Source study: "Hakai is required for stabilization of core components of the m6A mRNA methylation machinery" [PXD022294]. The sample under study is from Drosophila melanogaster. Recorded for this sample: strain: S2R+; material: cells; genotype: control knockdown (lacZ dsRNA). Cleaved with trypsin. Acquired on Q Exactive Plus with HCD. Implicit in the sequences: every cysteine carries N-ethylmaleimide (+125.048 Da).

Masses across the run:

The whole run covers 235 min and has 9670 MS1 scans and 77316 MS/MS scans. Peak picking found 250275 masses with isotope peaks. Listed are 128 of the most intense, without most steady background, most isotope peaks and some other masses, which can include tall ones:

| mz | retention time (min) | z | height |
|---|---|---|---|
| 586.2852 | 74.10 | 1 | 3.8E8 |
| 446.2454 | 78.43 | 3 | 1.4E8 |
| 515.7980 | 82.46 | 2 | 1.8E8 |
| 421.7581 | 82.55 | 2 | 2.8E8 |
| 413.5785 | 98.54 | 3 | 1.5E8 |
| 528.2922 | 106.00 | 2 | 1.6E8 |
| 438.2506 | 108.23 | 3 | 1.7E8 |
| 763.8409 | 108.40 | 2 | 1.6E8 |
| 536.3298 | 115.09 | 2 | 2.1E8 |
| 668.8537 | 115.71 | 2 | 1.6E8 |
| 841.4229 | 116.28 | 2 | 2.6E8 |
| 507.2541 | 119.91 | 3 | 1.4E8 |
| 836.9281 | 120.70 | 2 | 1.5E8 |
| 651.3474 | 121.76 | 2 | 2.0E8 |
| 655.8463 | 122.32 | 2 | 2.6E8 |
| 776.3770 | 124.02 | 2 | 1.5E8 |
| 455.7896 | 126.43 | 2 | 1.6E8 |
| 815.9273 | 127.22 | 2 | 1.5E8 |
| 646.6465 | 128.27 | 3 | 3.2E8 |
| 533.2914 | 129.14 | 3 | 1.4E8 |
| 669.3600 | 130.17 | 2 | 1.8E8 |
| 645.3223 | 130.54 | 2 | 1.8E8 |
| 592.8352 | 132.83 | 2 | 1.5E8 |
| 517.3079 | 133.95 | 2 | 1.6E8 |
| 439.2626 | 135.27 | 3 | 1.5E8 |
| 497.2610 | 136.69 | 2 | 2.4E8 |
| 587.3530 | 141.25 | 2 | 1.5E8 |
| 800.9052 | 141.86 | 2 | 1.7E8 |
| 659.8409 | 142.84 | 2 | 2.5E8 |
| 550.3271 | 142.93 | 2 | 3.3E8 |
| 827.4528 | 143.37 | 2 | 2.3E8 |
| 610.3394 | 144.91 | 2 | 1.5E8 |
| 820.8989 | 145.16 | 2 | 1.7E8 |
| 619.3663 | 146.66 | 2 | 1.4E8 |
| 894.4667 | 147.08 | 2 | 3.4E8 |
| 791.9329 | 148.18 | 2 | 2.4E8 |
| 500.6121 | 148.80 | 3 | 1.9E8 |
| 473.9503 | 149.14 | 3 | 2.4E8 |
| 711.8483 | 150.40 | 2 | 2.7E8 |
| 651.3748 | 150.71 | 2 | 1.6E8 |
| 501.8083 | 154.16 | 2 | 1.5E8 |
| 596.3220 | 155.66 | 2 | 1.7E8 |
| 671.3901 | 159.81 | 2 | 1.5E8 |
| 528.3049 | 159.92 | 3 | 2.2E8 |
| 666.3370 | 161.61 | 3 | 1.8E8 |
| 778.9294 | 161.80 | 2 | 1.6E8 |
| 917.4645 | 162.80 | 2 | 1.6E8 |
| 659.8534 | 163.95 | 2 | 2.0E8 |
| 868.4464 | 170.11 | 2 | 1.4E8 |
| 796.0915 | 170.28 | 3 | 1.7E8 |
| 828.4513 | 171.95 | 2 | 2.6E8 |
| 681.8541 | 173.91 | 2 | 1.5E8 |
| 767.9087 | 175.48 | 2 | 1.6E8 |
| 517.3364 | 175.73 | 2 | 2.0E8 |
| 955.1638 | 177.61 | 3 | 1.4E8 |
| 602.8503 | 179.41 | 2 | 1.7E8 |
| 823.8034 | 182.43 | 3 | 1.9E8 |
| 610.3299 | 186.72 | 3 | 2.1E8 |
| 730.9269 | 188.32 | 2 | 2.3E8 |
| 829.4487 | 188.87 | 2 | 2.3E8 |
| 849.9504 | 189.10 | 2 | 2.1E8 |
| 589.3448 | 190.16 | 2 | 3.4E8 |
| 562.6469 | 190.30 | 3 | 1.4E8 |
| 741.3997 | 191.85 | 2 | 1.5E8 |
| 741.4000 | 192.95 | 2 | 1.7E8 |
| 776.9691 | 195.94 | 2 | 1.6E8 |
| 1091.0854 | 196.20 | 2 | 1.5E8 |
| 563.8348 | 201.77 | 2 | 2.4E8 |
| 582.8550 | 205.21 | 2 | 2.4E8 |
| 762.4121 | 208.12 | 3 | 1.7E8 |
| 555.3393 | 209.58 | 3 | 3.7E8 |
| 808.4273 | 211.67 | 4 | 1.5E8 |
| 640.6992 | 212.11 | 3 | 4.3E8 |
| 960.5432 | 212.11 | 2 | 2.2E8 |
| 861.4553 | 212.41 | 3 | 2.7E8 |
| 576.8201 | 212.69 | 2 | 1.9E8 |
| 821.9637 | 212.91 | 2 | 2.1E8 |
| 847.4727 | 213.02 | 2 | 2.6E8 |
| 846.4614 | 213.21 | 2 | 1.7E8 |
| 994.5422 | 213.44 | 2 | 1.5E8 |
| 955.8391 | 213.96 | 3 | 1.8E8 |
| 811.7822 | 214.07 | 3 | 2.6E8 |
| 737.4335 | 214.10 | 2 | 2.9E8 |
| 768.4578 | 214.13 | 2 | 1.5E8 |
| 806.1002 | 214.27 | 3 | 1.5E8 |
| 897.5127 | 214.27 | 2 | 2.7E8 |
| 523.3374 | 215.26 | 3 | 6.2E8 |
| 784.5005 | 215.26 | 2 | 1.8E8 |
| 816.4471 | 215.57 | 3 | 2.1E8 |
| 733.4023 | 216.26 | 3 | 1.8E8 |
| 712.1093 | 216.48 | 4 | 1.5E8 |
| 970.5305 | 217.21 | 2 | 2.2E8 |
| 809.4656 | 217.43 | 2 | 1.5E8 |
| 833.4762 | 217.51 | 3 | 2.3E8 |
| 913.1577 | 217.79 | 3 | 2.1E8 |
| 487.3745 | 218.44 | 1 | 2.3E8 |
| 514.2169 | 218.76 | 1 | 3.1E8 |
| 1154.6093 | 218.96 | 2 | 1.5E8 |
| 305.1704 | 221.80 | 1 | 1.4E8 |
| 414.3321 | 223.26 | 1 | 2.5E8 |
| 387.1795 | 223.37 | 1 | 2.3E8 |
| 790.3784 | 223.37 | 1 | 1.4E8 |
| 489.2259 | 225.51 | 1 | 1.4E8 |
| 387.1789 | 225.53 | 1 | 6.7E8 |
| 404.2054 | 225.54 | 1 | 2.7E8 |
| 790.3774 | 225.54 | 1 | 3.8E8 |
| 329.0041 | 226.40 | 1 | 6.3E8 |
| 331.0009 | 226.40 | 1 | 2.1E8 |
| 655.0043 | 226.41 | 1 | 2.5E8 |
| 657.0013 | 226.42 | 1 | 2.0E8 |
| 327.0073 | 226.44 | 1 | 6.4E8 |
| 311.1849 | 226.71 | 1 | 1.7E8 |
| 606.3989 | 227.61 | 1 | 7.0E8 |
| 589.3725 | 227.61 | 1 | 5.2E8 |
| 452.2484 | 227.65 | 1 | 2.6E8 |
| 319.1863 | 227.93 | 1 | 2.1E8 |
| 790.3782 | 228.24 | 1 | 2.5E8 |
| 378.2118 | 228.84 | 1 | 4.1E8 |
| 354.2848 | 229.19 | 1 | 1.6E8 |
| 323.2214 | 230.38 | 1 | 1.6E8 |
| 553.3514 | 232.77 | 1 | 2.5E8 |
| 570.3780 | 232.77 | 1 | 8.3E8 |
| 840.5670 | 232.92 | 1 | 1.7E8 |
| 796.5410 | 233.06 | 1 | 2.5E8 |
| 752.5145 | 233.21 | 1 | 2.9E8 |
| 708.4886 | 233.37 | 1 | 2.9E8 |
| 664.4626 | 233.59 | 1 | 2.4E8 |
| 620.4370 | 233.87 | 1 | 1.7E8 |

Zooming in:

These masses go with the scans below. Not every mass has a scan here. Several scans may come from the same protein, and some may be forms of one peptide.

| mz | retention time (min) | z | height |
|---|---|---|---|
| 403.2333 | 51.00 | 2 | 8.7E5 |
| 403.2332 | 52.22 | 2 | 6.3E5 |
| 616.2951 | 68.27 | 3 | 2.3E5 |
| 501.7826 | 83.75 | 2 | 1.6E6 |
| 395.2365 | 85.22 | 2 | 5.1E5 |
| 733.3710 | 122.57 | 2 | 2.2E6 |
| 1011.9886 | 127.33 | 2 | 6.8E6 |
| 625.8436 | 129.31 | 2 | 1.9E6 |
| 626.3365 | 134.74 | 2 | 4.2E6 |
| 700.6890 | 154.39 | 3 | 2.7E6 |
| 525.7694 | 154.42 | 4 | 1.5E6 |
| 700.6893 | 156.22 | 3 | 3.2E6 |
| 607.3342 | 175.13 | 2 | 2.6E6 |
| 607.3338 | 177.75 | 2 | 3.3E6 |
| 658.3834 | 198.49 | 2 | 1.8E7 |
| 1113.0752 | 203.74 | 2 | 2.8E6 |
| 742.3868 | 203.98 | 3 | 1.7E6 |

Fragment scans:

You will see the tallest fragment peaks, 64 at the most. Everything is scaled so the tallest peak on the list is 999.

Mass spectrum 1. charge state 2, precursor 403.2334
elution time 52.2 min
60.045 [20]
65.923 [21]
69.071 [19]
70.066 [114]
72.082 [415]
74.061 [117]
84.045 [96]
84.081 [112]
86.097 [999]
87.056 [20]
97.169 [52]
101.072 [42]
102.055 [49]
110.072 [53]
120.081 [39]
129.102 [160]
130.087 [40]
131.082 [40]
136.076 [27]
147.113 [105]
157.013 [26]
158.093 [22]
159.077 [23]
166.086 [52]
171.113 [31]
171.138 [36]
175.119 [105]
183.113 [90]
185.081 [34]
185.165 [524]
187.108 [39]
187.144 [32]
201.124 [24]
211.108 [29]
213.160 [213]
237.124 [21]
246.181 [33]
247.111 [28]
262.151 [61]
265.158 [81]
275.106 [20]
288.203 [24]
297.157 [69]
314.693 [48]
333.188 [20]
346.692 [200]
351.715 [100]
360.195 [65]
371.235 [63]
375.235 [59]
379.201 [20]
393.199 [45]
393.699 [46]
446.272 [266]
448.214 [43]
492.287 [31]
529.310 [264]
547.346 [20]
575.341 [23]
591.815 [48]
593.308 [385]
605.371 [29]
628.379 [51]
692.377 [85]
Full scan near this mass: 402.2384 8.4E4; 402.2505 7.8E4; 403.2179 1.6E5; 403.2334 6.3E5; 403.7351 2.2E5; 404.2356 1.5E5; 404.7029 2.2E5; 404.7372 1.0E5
Peak annotations: [(175.12, "y1"), (262.15, "y2"), (375.24, "y3"), (446.27, "y4"), (593.31, "y5"), (297.16, "y5^2+"), (692.38, "y6"), (346.69, "y6^2+"), (213.16, "b2"), (360.20, "b3"), (158.09, "y1-17"), (529.31, "y5-64"), (265.16, "y5-64^2+"), (628.38, "y6-64"), (314.69, "y6-64^2+"), (185.17, "a2"), (371.24, "parent-64^2+"), (183.11, "internal LS-18"), (201.12, "internal LS"), (247.11, "internal VM[Oxidation]"), (60.05, "Imm-S"), (72.08, "Imm-V"), (86.10, "Imm-L/I")]
Putative peptide: IVM[Oxidation]ALSR
Estimated confidence: almost certain
Runners-up: none close

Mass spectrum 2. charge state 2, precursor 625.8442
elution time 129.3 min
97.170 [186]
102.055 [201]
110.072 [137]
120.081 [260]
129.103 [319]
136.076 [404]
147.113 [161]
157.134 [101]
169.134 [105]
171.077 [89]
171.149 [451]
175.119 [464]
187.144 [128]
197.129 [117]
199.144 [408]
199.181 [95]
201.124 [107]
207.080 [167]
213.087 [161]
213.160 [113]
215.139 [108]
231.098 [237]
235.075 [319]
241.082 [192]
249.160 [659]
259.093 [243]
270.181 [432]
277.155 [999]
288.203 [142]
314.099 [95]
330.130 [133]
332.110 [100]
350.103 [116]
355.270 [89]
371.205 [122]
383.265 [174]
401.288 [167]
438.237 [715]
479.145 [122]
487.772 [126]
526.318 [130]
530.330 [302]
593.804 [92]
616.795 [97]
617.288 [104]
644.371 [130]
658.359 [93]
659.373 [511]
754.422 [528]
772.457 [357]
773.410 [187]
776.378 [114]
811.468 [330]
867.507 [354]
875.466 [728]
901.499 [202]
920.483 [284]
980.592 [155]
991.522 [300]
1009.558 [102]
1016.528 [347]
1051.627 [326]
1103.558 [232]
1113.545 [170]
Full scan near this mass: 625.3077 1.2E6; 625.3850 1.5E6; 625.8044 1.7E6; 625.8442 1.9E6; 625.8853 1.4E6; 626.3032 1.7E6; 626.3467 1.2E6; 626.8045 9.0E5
Peak annotations: [(147.11, "y1"), (875.47, "y8"), (438.24, "y8^2+"), (487.77, "y9^2+"), (277.16, "b2"), (129.10, "y1-18"), (811.47, "y8-64"), (249.16, "a2"), (136.08, "Imm-Y")]
Putative peptide: YLVPM[Oxidation]LVNGTK
Estimated confidence: highly likely
Runners-up: none close
Further peaks fit a co-eluting peptide: VVALIGNVLHSK (2+, m/z 625.39): b2 199.14, b3 270.18, y3 371.21, b4 383.27, y7 754.42, y8 867.51, y9 980.59, y10 1051.63

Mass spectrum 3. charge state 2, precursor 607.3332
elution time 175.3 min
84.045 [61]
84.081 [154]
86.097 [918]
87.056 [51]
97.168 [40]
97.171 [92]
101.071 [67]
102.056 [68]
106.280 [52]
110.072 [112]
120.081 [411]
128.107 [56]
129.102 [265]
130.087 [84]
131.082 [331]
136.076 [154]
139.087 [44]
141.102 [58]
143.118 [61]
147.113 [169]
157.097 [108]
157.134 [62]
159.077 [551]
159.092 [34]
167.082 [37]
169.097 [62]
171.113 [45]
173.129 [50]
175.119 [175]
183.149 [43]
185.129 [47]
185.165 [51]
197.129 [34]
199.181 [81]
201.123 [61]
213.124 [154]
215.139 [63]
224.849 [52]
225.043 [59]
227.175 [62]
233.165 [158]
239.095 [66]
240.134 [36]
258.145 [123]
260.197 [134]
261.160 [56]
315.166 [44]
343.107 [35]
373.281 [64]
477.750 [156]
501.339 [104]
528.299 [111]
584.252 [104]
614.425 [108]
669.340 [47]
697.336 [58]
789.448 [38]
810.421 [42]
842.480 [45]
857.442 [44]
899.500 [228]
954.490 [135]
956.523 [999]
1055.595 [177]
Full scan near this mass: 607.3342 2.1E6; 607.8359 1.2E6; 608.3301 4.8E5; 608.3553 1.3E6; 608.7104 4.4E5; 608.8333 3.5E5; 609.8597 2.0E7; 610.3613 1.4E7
Peak annotations: [(147.11, "y1"), (260.20, "y2"), (373.28, "y3"), (501.34, "y5"), (614.43, "y6"), (842.48, "y7"), (899.50, "y8"), (956.52, "y9"), (1055.60, "y10"), (528.30, "y10^2+"), (159.08, "b2"), (258.15, "b3"), (315.17, "b4"), (129.10, "y1-18"), (130.09, "y1-17"), (240.13, "b3-18"), (131.08, "a2"), (143.12, "internal AV-28"), (157.10, "internal VG"), (157.13, "internal AI-28"), (171.11, "internal AV"), (185.13, "internal AI"), (199.18, "internal IL-28"), (227.18, "internal IL"), (343.11, "internal GGC"), (84.08, "Imm-K-17"), (86.10, "Imm-L/I")]
Putative peptide: SAVGGCLGAILK
Estimated confidence: almost certain
Runners-up: none close

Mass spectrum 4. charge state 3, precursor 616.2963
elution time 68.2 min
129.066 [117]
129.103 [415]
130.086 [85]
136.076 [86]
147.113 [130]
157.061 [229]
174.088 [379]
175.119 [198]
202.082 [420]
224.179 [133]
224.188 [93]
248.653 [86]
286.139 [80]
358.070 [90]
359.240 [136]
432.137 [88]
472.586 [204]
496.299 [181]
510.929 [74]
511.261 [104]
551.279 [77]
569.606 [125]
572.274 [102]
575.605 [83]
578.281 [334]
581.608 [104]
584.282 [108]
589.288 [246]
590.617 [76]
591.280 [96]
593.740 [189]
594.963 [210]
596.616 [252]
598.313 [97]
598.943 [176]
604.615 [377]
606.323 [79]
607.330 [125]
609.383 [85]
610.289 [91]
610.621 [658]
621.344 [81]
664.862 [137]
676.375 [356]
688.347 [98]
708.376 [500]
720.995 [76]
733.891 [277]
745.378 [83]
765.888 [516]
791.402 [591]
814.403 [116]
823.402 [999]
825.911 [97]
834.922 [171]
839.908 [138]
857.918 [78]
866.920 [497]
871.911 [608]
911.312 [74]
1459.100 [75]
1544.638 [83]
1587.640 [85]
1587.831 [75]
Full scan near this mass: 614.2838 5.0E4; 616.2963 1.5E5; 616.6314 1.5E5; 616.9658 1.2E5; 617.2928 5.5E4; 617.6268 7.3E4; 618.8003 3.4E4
Peak annotations: [(175.12, "y1"), (359.24, "y3"), (496.30, "y4"), (248.65, "y4^2+"), (609.38, "y5"), (621.34, "y10^2+"), (664.86, "y11^2+"), (708.38, "y12^2+"), (765.89, "y13^2+"), (510.93, "y13^3+"), (823.40, "y14^2+"), (866.92, "y15^2+"), (578.28, "y15^3+"), (202.08, "b2"), (432.14, "b4"), (676.38, "y12-64^2+"), (733.89, "y13-64^2+"), (791.40, "y14-64^2+"), (814.40, "y14-18^2+"), (834.92, "y15-64^2+"), (857.92, "y15-18^2+"), (174.09, "a2"), (594.96, "parent-64^3+"), (610.29, "parent-18^3+"), (610.62, "parent-17^3+"), (511.26, "y13^3+ isotope")]
Putative peptide: NSDDSSVRETM[Oxidation]LHALR
Estimated confidence: almost certain
Runners-up: none close

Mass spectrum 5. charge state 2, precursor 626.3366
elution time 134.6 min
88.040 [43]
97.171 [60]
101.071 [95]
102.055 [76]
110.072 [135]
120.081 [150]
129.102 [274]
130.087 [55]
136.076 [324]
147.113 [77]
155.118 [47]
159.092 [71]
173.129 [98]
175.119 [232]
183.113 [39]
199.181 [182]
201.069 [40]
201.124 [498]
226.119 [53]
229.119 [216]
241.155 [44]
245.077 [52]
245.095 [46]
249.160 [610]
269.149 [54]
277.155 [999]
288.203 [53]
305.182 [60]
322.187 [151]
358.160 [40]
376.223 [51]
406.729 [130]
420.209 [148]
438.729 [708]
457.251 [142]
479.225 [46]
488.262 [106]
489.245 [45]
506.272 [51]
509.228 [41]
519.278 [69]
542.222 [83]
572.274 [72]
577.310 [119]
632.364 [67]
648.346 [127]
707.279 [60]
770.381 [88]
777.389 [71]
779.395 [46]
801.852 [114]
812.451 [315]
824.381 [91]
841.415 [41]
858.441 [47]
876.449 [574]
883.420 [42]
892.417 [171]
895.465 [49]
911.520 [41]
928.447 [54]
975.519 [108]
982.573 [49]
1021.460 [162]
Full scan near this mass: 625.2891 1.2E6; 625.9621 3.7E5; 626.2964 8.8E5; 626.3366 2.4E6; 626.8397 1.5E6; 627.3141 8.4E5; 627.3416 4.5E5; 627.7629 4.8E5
Compared with scan 2, this peptide measures about 0.98 Da heavier. Shared peaks include that scan's b2 and y1. Moved by the same mass, divided by the ion's charge: scan 2's y8 to 876.45, y8^2+ to 438.73, y9^2+ to 488.26.
Peak annotations: [(147.11, "y1"), (305.18, "y3"), (420.21, "y4"), (519.28, "y5"), (632.36, "y6"), (779.40, "y7"), (876.45, "y8"), (438.73, "y8^2+"), (975.52, "y9"), (488.26, "y9^2+"), (277.16, "b2"), (376.22, "b3"), (129.10, "y1-18"), (130.09, "y1-17"), (812.45, "y8-64"), (858.44, "y8-18"), (406.73, "y8-64^2+"), (911.52, "y9-64"), (249.16, "a2"), (245.10, "internal PM[Oxidation]"), (457.25, "internal LVPM[Oxidation]"), (572.27, "internal PM[Oxidation]LVN[Deamidated]"), (136.08, "Imm-Y")]
Putative peptide: YLVPM[Oxidation]LVN[Deamidated]GTK
Estimated confidence: almost certain
Runners-up: none close

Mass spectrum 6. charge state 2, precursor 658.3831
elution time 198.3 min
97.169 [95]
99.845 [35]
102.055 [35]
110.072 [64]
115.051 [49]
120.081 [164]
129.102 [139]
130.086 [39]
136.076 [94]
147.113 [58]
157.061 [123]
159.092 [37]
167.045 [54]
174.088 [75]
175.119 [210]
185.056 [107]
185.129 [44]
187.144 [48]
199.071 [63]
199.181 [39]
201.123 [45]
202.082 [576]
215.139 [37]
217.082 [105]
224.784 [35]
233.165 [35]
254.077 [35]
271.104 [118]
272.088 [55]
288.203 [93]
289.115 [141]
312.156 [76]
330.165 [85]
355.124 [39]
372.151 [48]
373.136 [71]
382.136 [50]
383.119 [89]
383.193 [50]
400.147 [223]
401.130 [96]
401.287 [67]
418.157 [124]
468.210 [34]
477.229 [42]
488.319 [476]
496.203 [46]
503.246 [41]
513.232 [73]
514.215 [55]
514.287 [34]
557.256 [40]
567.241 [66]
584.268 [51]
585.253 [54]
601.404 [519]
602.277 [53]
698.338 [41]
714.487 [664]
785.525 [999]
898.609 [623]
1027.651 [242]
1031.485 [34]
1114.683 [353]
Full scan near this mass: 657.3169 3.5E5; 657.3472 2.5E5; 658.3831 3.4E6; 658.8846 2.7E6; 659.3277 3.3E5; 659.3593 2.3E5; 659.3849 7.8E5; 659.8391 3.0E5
Peak annotations: [(175.12, "y1"), (288.20, "y2"), (401.29, "y3"), (488.32, "y4"), (601.40, "y5"), (714.49, "y6"), (785.53, "y7"), (898.61, "y8"), (1027.65, "y9"), (1114.68, "y10"), (202.08, "b2"), (289.12, "b3"), (418.16, "b4"), (602.28, "b6"), (185.06, "b2-17"), (271.10, "b3-18"), (272.09, "b3-17"), (400.15, "b4-18"), (401.13, "b4-17"), (513.23, "b5-18"), (514.22, "b5-17"), (584.27, "b6-18"), (585.25, "b6-17"), (698.34, "b7-17"), (174.09, "a2"), (185.13, "internal LA"), (199.07, "internal SE-18"), (201.12, "internal IS"), (217.08, "internal SE"), (312.16, "internal SEL-18"), (330.17, "internal SEL"), (102.06, "Imm-E")]
Putative peptide: SNSELALISILR
Estimated confidence: almost certain
Runners-up: none close

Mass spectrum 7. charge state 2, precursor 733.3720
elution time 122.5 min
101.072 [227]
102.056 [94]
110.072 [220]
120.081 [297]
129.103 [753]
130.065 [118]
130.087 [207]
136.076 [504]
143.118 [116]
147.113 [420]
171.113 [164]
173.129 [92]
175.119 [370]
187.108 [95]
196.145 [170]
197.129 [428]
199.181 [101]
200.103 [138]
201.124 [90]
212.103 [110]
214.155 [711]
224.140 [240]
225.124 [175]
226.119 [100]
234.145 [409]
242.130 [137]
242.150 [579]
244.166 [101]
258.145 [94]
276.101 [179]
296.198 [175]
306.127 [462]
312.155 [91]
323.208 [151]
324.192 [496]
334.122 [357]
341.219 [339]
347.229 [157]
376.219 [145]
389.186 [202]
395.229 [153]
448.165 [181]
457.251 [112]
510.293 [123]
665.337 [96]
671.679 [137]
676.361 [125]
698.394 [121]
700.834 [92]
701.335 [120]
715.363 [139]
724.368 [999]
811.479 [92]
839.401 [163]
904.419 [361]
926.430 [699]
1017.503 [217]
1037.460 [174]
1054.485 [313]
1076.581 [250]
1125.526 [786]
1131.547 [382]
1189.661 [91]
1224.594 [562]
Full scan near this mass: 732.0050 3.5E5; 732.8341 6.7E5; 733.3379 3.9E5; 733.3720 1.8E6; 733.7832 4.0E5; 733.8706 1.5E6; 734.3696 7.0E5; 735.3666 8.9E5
Peak annotations: [(147.11, "y1"), (234.15, "y2"), (347.23, "y3"), (510.29, "y4"), (839.40, "y6"), (926.43, "y7"), (1054.49, "y8"), (1125.53, "y9"), (1224.59, "y10"), (242.15, "b2"), (341.22, "b3"), (129.10, "y1-18"), (130.09, "y1-17"), (1037.46, "y8-17"), (224.14, "b2-18"), (225.12, "b2-17"), (323.21, "b3-18"), (324.19, "b3-17"), (395.23, "b4-17"), (101.07, "a1"), (214.16, "a2"), (724.37, "parent-18^2+"), (143.12, "internal VA-28"), (171.11, "internal VA"), (173.13, "internal LS-28"), (200.10, "internal AQ"), (201.12, "internal LS"), (136.08, "Imm-Y")]
Putative peptide: QLVAQSCTYLSK
Estimated confidence: almost certain
Runners-up: none close

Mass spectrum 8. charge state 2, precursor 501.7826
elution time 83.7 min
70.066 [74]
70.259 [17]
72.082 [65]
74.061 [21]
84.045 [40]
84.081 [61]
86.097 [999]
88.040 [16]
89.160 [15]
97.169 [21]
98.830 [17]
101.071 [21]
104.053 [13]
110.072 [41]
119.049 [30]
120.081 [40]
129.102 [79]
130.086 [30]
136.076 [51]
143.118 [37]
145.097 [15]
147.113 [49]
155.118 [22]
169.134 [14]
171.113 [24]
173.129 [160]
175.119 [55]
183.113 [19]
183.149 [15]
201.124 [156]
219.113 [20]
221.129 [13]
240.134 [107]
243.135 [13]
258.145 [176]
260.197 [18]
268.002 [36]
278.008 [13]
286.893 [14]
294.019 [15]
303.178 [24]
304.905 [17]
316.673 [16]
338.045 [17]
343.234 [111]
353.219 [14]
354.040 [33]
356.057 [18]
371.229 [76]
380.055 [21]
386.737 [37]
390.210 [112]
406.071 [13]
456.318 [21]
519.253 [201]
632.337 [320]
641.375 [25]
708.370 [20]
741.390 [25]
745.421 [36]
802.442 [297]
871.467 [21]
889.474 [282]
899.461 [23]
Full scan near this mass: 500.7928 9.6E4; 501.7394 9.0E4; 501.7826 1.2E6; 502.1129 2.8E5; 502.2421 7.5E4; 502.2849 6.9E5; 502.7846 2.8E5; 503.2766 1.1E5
Peak annotations: [(175.12, "y1"), (303.18, "y3"), (390.21, "y4"), (519.25, "y5"), (632.34, "y6"), (316.67, "y6^2+"), (745.42, "y7"), (802.44, "y8"), (889.47, "y9"), (201.12, "b2"), (258.15, "b3"), (371.23, "b4"), (871.47, "y9-18"), (183.11, "b2-18"), (240.13, "b3-18"), (353.22, "b4-18"), (173.13, "a2"), (343.23, "a4"), (143.12, "internal GL-28"), (171.11, "internal GL"), (243.14, "internal LE"), (84.05, "Imm-E-18"), (86.10, "Imm-L/I")]
Putative peptide: ISGLLESGAR
Estimated confidence: almost certain
Runners-up: none close

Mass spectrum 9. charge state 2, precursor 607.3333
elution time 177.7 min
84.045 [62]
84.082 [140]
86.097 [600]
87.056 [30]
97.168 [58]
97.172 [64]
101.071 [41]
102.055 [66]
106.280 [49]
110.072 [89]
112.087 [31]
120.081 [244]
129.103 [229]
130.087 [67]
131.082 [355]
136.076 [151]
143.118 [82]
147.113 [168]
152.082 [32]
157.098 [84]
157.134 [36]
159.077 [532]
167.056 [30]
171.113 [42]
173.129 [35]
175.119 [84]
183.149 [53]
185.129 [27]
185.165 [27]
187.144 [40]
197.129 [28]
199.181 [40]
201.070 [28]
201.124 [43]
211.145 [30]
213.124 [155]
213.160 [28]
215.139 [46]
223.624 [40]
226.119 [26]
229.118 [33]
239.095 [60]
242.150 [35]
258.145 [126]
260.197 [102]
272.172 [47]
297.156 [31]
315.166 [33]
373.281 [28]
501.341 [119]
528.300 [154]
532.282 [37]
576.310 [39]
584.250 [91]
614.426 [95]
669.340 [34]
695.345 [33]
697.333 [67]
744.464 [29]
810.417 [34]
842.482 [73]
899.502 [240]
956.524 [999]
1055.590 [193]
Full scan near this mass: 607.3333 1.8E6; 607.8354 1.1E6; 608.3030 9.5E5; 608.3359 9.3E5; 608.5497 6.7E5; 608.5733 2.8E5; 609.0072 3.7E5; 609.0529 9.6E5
Same precursor as scan 3, but 2 min later. Recurring here: that scan's y3, y5, y6, y7, y8, y9, y10 and y10^2+.
Peak annotations: [(147.11, "y1"), (260.20, "y2"), (373.28, "y3"), (501.34, "y5"), (614.43, "y6"), (842.48, "y7"), (899.50, "y8"), (956.52, "y9"), (1055.59, "y10"), (528.30, "y10^2+"), (159.08, "b2"), (258.15, "b3"), (315.17, "b4"), (129.10, "y1-18"), (130.09, "y1-17"), (297.16, "b4-18"), (131.08, "a2"), (143.12, "internal AV-28"), (157.10, "internal VG"), (157.13, "internal AI-28"), (171.11, "internal AV"), (185.13, "internal AI"), (242.15, "internal LGA"), (84.08, "Imm-K-17"), (86.10, "Imm-L/I")]
Putative peptide: SAVGGCLGAILK
Estimated confidence: almost certain
Runners-up: none close

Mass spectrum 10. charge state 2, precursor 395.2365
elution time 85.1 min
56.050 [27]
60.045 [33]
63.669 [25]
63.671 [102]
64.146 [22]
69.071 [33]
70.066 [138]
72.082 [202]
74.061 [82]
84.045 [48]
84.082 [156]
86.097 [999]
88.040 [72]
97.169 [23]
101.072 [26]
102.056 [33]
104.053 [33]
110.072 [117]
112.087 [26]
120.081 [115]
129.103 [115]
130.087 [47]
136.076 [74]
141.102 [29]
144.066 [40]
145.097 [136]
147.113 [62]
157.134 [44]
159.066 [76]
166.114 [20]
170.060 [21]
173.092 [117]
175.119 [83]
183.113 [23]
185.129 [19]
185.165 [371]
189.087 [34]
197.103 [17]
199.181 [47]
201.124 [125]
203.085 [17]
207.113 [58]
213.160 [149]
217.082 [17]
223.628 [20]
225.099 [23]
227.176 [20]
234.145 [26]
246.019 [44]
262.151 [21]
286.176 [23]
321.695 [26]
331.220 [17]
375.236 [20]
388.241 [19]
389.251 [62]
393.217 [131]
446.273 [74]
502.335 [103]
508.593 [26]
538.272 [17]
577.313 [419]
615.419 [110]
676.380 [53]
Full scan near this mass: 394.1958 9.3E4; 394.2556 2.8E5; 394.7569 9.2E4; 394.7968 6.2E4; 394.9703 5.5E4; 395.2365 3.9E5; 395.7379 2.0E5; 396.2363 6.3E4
Relative to scan 1, this peptide measures about 15.99 Da lighter. Shared peaks include scan 1's b2, y1, y2, y3 and y4. Shifted by that mass: that scan's y5 to 577.31, y6 to 676.38.
Peak annotations: [(175.12, "y1"), (262.15, "y2"), (375.24, "y3"), (446.27, "y4"), (577.31, "y5"), (676.38, "y6"), (213.16, "b2"), (185.17, "a2"), (157.13, "internal AL-28"), (183.11, "internal LS-18"), (185.13, "internal AL"), (201.12, "internal LS"), (203.09, "internal MA"), (60.05, "Imm-S"), (72.08, "Imm-V"), (86.10, "Imm-L/I"), (104.05, "Imm-M"), (112.09, "Imm-R-17")]
Putative peptide: IVMALSR
Estimated confidence: almost certain
Runners-up: none close

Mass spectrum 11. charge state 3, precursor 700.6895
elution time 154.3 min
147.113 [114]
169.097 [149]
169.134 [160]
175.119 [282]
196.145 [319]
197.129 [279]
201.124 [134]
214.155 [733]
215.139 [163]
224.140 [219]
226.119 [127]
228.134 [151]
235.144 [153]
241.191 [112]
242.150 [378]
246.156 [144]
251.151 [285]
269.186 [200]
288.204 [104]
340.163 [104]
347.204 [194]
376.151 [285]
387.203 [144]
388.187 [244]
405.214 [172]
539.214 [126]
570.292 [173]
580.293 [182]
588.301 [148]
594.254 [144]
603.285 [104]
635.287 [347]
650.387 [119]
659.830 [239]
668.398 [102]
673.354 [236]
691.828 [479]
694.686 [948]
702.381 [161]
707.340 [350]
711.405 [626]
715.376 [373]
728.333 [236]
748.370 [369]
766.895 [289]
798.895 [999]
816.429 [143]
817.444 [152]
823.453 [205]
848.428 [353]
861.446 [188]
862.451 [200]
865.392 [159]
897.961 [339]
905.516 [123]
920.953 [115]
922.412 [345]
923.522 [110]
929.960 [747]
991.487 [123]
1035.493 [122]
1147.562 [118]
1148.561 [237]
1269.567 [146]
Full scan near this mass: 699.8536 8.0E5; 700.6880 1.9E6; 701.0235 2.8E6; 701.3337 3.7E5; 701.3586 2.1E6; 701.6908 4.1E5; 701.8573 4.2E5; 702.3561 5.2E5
Peak annotations: [(175.12, "y1"), (347.20, "y3"), (728.33, "y6"), (865.39, "y7"), (922.41, "y8"), (1035.49, "y9"), (1269.57, "y11"), (635.29, "y11^2+"), (691.83, "y12^2+"), (748.37, "y13^2+"), (798.90, "y14^2+"), (848.43, "y15^2+"), (929.96, "y16^2+"), (242.15, "b2"), (405.21, "b3"), (603.29, "y11-64^2+"), (659.83, "y12-64^2+"), (766.90, "y14-64^2+"), (816.43, "y15-64^2+"), (897.96, "y16-64^2+"), (920.95, "y16-18^2+"), (224.14, "b2-18"), (387.20, "b3-18"), (388.19, "b3-17"), (588.30, "b5-17"), (214.16, "a2"), (694.69, "parent-18^3+"), (197.13, "internal TL-18"), (201.12, "internal VT"), (215.14, "internal TL")]
Putative peptide: QIYVTLLSM[Oxidation]IGHHEDATR
Estimated confidence: almost certain
Runners-up: none close

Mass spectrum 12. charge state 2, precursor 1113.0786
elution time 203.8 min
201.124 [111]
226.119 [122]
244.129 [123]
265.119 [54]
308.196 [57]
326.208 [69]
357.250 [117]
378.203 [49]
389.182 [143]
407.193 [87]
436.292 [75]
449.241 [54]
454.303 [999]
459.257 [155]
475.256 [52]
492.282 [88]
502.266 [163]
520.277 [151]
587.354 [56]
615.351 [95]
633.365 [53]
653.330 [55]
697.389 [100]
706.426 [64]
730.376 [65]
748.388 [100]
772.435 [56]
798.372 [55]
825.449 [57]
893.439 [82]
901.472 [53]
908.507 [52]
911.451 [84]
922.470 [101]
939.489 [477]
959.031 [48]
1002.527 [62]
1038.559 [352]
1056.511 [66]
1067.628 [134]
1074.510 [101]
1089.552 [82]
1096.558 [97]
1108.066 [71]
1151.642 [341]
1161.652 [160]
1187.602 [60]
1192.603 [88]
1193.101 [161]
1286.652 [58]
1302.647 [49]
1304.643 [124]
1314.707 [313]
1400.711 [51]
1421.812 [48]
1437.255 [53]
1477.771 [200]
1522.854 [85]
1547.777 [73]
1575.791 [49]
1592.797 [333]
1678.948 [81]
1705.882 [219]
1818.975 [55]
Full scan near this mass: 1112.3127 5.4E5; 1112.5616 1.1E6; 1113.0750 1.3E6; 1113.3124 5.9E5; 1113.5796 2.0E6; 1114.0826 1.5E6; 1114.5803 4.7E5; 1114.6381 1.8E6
Peak annotations: [(357.25, "y3"), (454.30, "y4"), (697.39, "y6"), (825.45, "y7"), (939.49, "y8"), (1038.56, "y9"), (1151.64, "y10"), (1314.71, "y11"), (1477.77, "y12"), (1592.80, "y13"), (1705.88, "y14"), (1818.98, "y15"), (244.13, "b3"), (407.19, "b4"), (520.28, "b5"), (633.37, "b6"), (748.39, "b7"), (911.45, "b8"), (1074.51, "b9"), (1187.60, "b10"), (1400.71, "b12"), (436.29, "y4-18"), (922.47, "y8-17"), (901.47, "y15-17^2+"), (226.12, "b3-18"), (389.18, "b4-18"), (502.27, "b5-18"), (615.35, "b6-18"), (730.38, "b7-18"), (893.44, "b8-18"), (1056.51, "b9-18"), (492.28, "a5"), (265.12, "internal TY"), (308.20, "internal PPI"), (378.20, "internal TYL"), (449.24, "internal ATYL")]
Putative peptide: AATYLLDYYLVNQNEPPIK
Estimated confidence: almost certain
Runners-up: none close

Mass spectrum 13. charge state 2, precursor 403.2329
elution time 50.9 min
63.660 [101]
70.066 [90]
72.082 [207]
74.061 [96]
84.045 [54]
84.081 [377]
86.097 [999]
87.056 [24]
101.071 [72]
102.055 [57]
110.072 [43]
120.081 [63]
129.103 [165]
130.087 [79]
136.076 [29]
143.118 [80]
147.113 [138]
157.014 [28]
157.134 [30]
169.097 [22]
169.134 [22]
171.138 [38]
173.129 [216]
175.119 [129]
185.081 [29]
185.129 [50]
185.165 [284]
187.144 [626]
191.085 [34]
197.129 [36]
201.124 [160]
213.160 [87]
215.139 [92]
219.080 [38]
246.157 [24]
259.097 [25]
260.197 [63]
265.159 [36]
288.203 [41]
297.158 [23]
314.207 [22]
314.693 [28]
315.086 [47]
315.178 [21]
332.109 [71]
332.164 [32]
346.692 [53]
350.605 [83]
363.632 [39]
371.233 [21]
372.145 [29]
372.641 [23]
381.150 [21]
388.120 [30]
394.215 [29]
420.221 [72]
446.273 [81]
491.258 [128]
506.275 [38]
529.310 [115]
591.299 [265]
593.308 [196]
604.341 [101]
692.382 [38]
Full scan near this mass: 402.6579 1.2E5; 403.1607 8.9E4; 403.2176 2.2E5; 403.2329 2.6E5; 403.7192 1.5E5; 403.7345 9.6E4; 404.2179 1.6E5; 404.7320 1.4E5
The same precursor as scan 1. Recurring here: scan 1's b2, y1, y4, y5, y5^2+, y6 and y6^2+.
Peak annotations: [(175.12, "y1"), (446.27, "y4"), (593.31, "y5"), (297.16, "y5^2+"), (692.38, "y6"), (346.69, "y6^2+"), (213.16, "b2"), (529.31, "y5-64"), (265.16, "y5-64^2+"), (314.69, "y6-64^2+"), (185.17, "a2"), (371.23, "parent-64^2+"), (332.16, "internal M[Oxidation]AL"), (72.08, "Imm-V"), (86.10, "Imm-L/I")]
Putative peptide: IVM[Oxidation]ALSR
Estimated confidence: more likely than not
Runners-up: IVSAM[Oxidation]LR, less likely
The evidence is split between these peptides.

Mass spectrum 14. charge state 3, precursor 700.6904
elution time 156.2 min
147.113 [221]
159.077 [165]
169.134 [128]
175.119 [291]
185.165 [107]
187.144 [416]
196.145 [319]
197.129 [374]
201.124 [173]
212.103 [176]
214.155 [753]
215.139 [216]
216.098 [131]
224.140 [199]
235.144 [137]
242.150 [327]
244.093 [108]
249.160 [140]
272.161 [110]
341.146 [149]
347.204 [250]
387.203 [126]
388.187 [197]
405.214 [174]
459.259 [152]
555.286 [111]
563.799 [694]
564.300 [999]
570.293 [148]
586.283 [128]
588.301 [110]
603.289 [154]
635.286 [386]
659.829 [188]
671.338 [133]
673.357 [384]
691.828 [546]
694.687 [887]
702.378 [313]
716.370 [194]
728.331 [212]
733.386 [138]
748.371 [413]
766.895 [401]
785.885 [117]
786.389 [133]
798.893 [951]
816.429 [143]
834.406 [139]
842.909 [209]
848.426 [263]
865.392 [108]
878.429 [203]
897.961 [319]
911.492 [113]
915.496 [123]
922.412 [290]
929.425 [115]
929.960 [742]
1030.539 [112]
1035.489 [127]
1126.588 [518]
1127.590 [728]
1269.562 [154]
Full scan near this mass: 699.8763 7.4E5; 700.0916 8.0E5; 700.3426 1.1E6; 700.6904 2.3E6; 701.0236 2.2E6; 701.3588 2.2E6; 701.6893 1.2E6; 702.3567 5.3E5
Same precursor as scan 11, but 2 min later. The peaks in common include scan 11's y9, y11, y11^2+, y12^2+, y13^2+, y14^2+, y15^2+ and y16^2+.
Peak annotations: [(175.12, "y1"), (347.20, "y3"), (728.33, "y6"), (865.39, "y7"), (922.41, "y8"), (1035.49, "y9"), (1269.56, "y11"), (635.29, "y11^2+"), (691.83, "y12^2+"), (748.37, "y13^2+"), (798.89, "y14^2+"), (848.43, "y15^2+"), (929.96, "y16^2+"), (242.15, "b2"), (405.21, "b3"), (603.29, "y11-64^2+"), (659.83, "y12-64^2+"), (716.37, "y13-64^2+"), (766.90, "y14-64^2+"), (816.43, "y15-64^2+"), (897.96, "y16-64^2+"), (224.14, "b2-18"), (387.20, "b3-18"), (388.19, "b3-17"), (588.30, "b5-17"), (214.16, "a2"), (694.69, "parent-18^3+"), (187.14, "internal TL-28"), (197.13, "internal TL-18"), (201.12, "internal VT"), (215.14, "internal TL")]
Putative peptide: QIYVTLLSM[Oxidation]IGHHEDATR
Estimated confidence: almost certain
Runners-up: none close

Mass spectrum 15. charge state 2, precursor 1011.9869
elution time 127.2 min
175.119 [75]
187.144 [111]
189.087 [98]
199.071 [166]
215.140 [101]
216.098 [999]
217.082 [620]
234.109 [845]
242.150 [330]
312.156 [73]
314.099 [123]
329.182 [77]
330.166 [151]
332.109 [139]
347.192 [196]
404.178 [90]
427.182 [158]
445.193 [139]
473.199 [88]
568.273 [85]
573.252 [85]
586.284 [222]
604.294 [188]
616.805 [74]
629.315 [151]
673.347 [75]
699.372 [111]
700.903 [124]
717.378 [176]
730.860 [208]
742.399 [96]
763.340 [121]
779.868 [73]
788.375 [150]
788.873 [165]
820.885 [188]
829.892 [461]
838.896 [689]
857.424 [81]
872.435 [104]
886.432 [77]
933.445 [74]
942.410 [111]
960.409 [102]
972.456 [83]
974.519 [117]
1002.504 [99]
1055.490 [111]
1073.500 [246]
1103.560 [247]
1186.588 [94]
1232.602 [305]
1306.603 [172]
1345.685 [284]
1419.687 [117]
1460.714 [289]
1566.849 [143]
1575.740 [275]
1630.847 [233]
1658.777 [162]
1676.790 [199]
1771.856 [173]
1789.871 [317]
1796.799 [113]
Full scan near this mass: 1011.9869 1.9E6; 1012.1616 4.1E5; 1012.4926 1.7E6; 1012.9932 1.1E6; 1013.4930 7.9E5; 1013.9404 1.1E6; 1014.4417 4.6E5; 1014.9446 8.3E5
Peak annotations: [(234.11, "y2"), (347.19, "y3"), (1306.60, "y11"), (1419.69, "y12"), (189.09, "b2"), (404.18, "b4"), (604.29, "b6"), (717.38, "b7"), (974.52, "b9"), (1103.56, "b10"), (1232.60, "b11"), (616.81, "b11^2+"), (1345.69, "b12"), (673.35, "b12^2+"), (1460.71, "b13"), (730.86, "b13^2+"), (1575.74, "b14"), (788.38, "b14^2+"), (1676.79, "b15"), (838.90, "b15^2+"), (1789.87, "b16"), (216.10, "y2-18"), (217.08, "y2-17"), (329.18, "y3-18"), (330.17, "y3-17"), (473.20, "b5-18"), (586.28, "b6-18"), (699.37, "b7-18"), (779.87, "b14-17^2+"), (1658.78, "b15-18"), (829.89, "b15-18^2+"), (1771.86, "b16-18"), (886.43, "b16-18^2+"), (187.14, "internal TL-28"), (215.14, "internal TL"), (242.15, "internal LQ"), (314.10, "internal DDT-18"), (332.11, "internal DDT"), (445.19, "internal LDDT"), (788.87, "b14^2+ isotope")]
Putative peptide: TSSQSIIKEEELDDTLQS
Estimated confidence: almost certain
Runners-up: none close

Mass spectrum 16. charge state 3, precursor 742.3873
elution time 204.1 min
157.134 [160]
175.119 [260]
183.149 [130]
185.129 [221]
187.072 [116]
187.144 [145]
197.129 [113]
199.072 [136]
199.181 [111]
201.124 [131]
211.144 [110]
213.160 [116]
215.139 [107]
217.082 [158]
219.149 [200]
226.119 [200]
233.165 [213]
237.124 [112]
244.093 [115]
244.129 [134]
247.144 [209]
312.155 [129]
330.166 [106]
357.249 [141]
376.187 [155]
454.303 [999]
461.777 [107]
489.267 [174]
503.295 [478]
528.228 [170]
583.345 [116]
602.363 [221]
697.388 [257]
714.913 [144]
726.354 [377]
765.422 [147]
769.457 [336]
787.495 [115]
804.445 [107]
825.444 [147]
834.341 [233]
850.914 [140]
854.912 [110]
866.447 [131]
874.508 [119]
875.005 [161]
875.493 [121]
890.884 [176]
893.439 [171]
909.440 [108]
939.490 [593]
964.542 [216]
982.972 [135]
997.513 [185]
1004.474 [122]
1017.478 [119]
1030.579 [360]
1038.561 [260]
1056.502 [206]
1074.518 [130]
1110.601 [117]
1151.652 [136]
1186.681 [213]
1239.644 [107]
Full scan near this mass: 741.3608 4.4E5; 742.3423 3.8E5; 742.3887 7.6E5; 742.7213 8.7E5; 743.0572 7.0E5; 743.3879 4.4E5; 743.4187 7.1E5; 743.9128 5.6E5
The same neutral mass as scan 12, at another charge and at about the same time. Recurring here: that scan's b9, y3, y4, y6, y7, y8, y9 and y10.
Peak annotations: [(357.25, "y3"), (454.30, "y4"), (583.35, "y5"), (697.39, "y6"), (825.44, "y7"), (939.49, "y8"), (1038.56, "y9"), (1151.65, "y10"), (244.13, "b3"), (1074.52, "b9"), (226.12, "b3-18"), (893.44, "b8-18"), (1056.50, "b9-18")]
Putative peptide: AATYLLDYYLVNQNEPPIK
Estimated confidence: almost certain
Runners-up: none close

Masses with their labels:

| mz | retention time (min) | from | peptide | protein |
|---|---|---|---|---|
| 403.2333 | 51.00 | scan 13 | IVM[Oxidation]ALSR (uncertain) | l(3)80Fj, if the peptide is right |
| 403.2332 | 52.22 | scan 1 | IVM[Oxidation]ALSR | l(3)80Fj |
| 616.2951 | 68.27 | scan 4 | NSDDSSVRETM[Oxidation]LHALR | l(3)80Fj |
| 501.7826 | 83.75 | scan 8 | ISGLLESGAR | l(3)80Fj |
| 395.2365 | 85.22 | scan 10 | IVMALSR | l(3)80Fj |
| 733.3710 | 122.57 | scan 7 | QLVAQSCTYLSK | l(3)80Fj |
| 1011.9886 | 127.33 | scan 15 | TSSQSIIKEEELDDTLQS | l(3)80Fj |
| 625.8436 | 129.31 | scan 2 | YLVPM[Oxidation]LVNGTK | l(3)80Fj |
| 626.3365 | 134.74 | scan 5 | YLVPM[Oxidation]LVN[Deamidated]GTK | l(3)80Fj |
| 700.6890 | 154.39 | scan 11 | QIYVTLLSM[Oxidation]IGHHEDATR | l(3)80Fj |
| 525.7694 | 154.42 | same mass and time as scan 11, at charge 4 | QIYVTLLSM[Oxidation]IGHHEDATR | l(3)80Fj |
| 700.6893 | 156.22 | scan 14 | QIYVTLLSM[Oxidation]IGHHEDATR | l(3)80Fj |
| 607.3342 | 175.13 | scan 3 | SAVGGCLGAILK | l(3)80Fj |
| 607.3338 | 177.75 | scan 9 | SAVGGCLGAILK | l(3)80Fj |
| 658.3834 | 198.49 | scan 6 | SNSELALISILR | l(3)80Fj |
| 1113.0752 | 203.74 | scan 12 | AATYLLDYYLVNQNEPPIK | l(3)80Fj |
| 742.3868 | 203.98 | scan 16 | AATYLLDYYLVNQNEPPIK | l(3)80Fj |

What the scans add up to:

- Scans 1, 2, 3, 4, 5, 6, 7, 8, 9, 10, 11, 12, 14, 15 and 16: 10 peptides of Lethal (3) 80Fj, isoform A (l(3)80Fj, Q7PLL6). These scans cover residues 2353-2368, 2385-2414, 2489-2514, 2525-2536, 2550-2560, 2568-2579, 2590-2599 and 2613-2630 of its 2630 residues. Scan 13 may belong here too.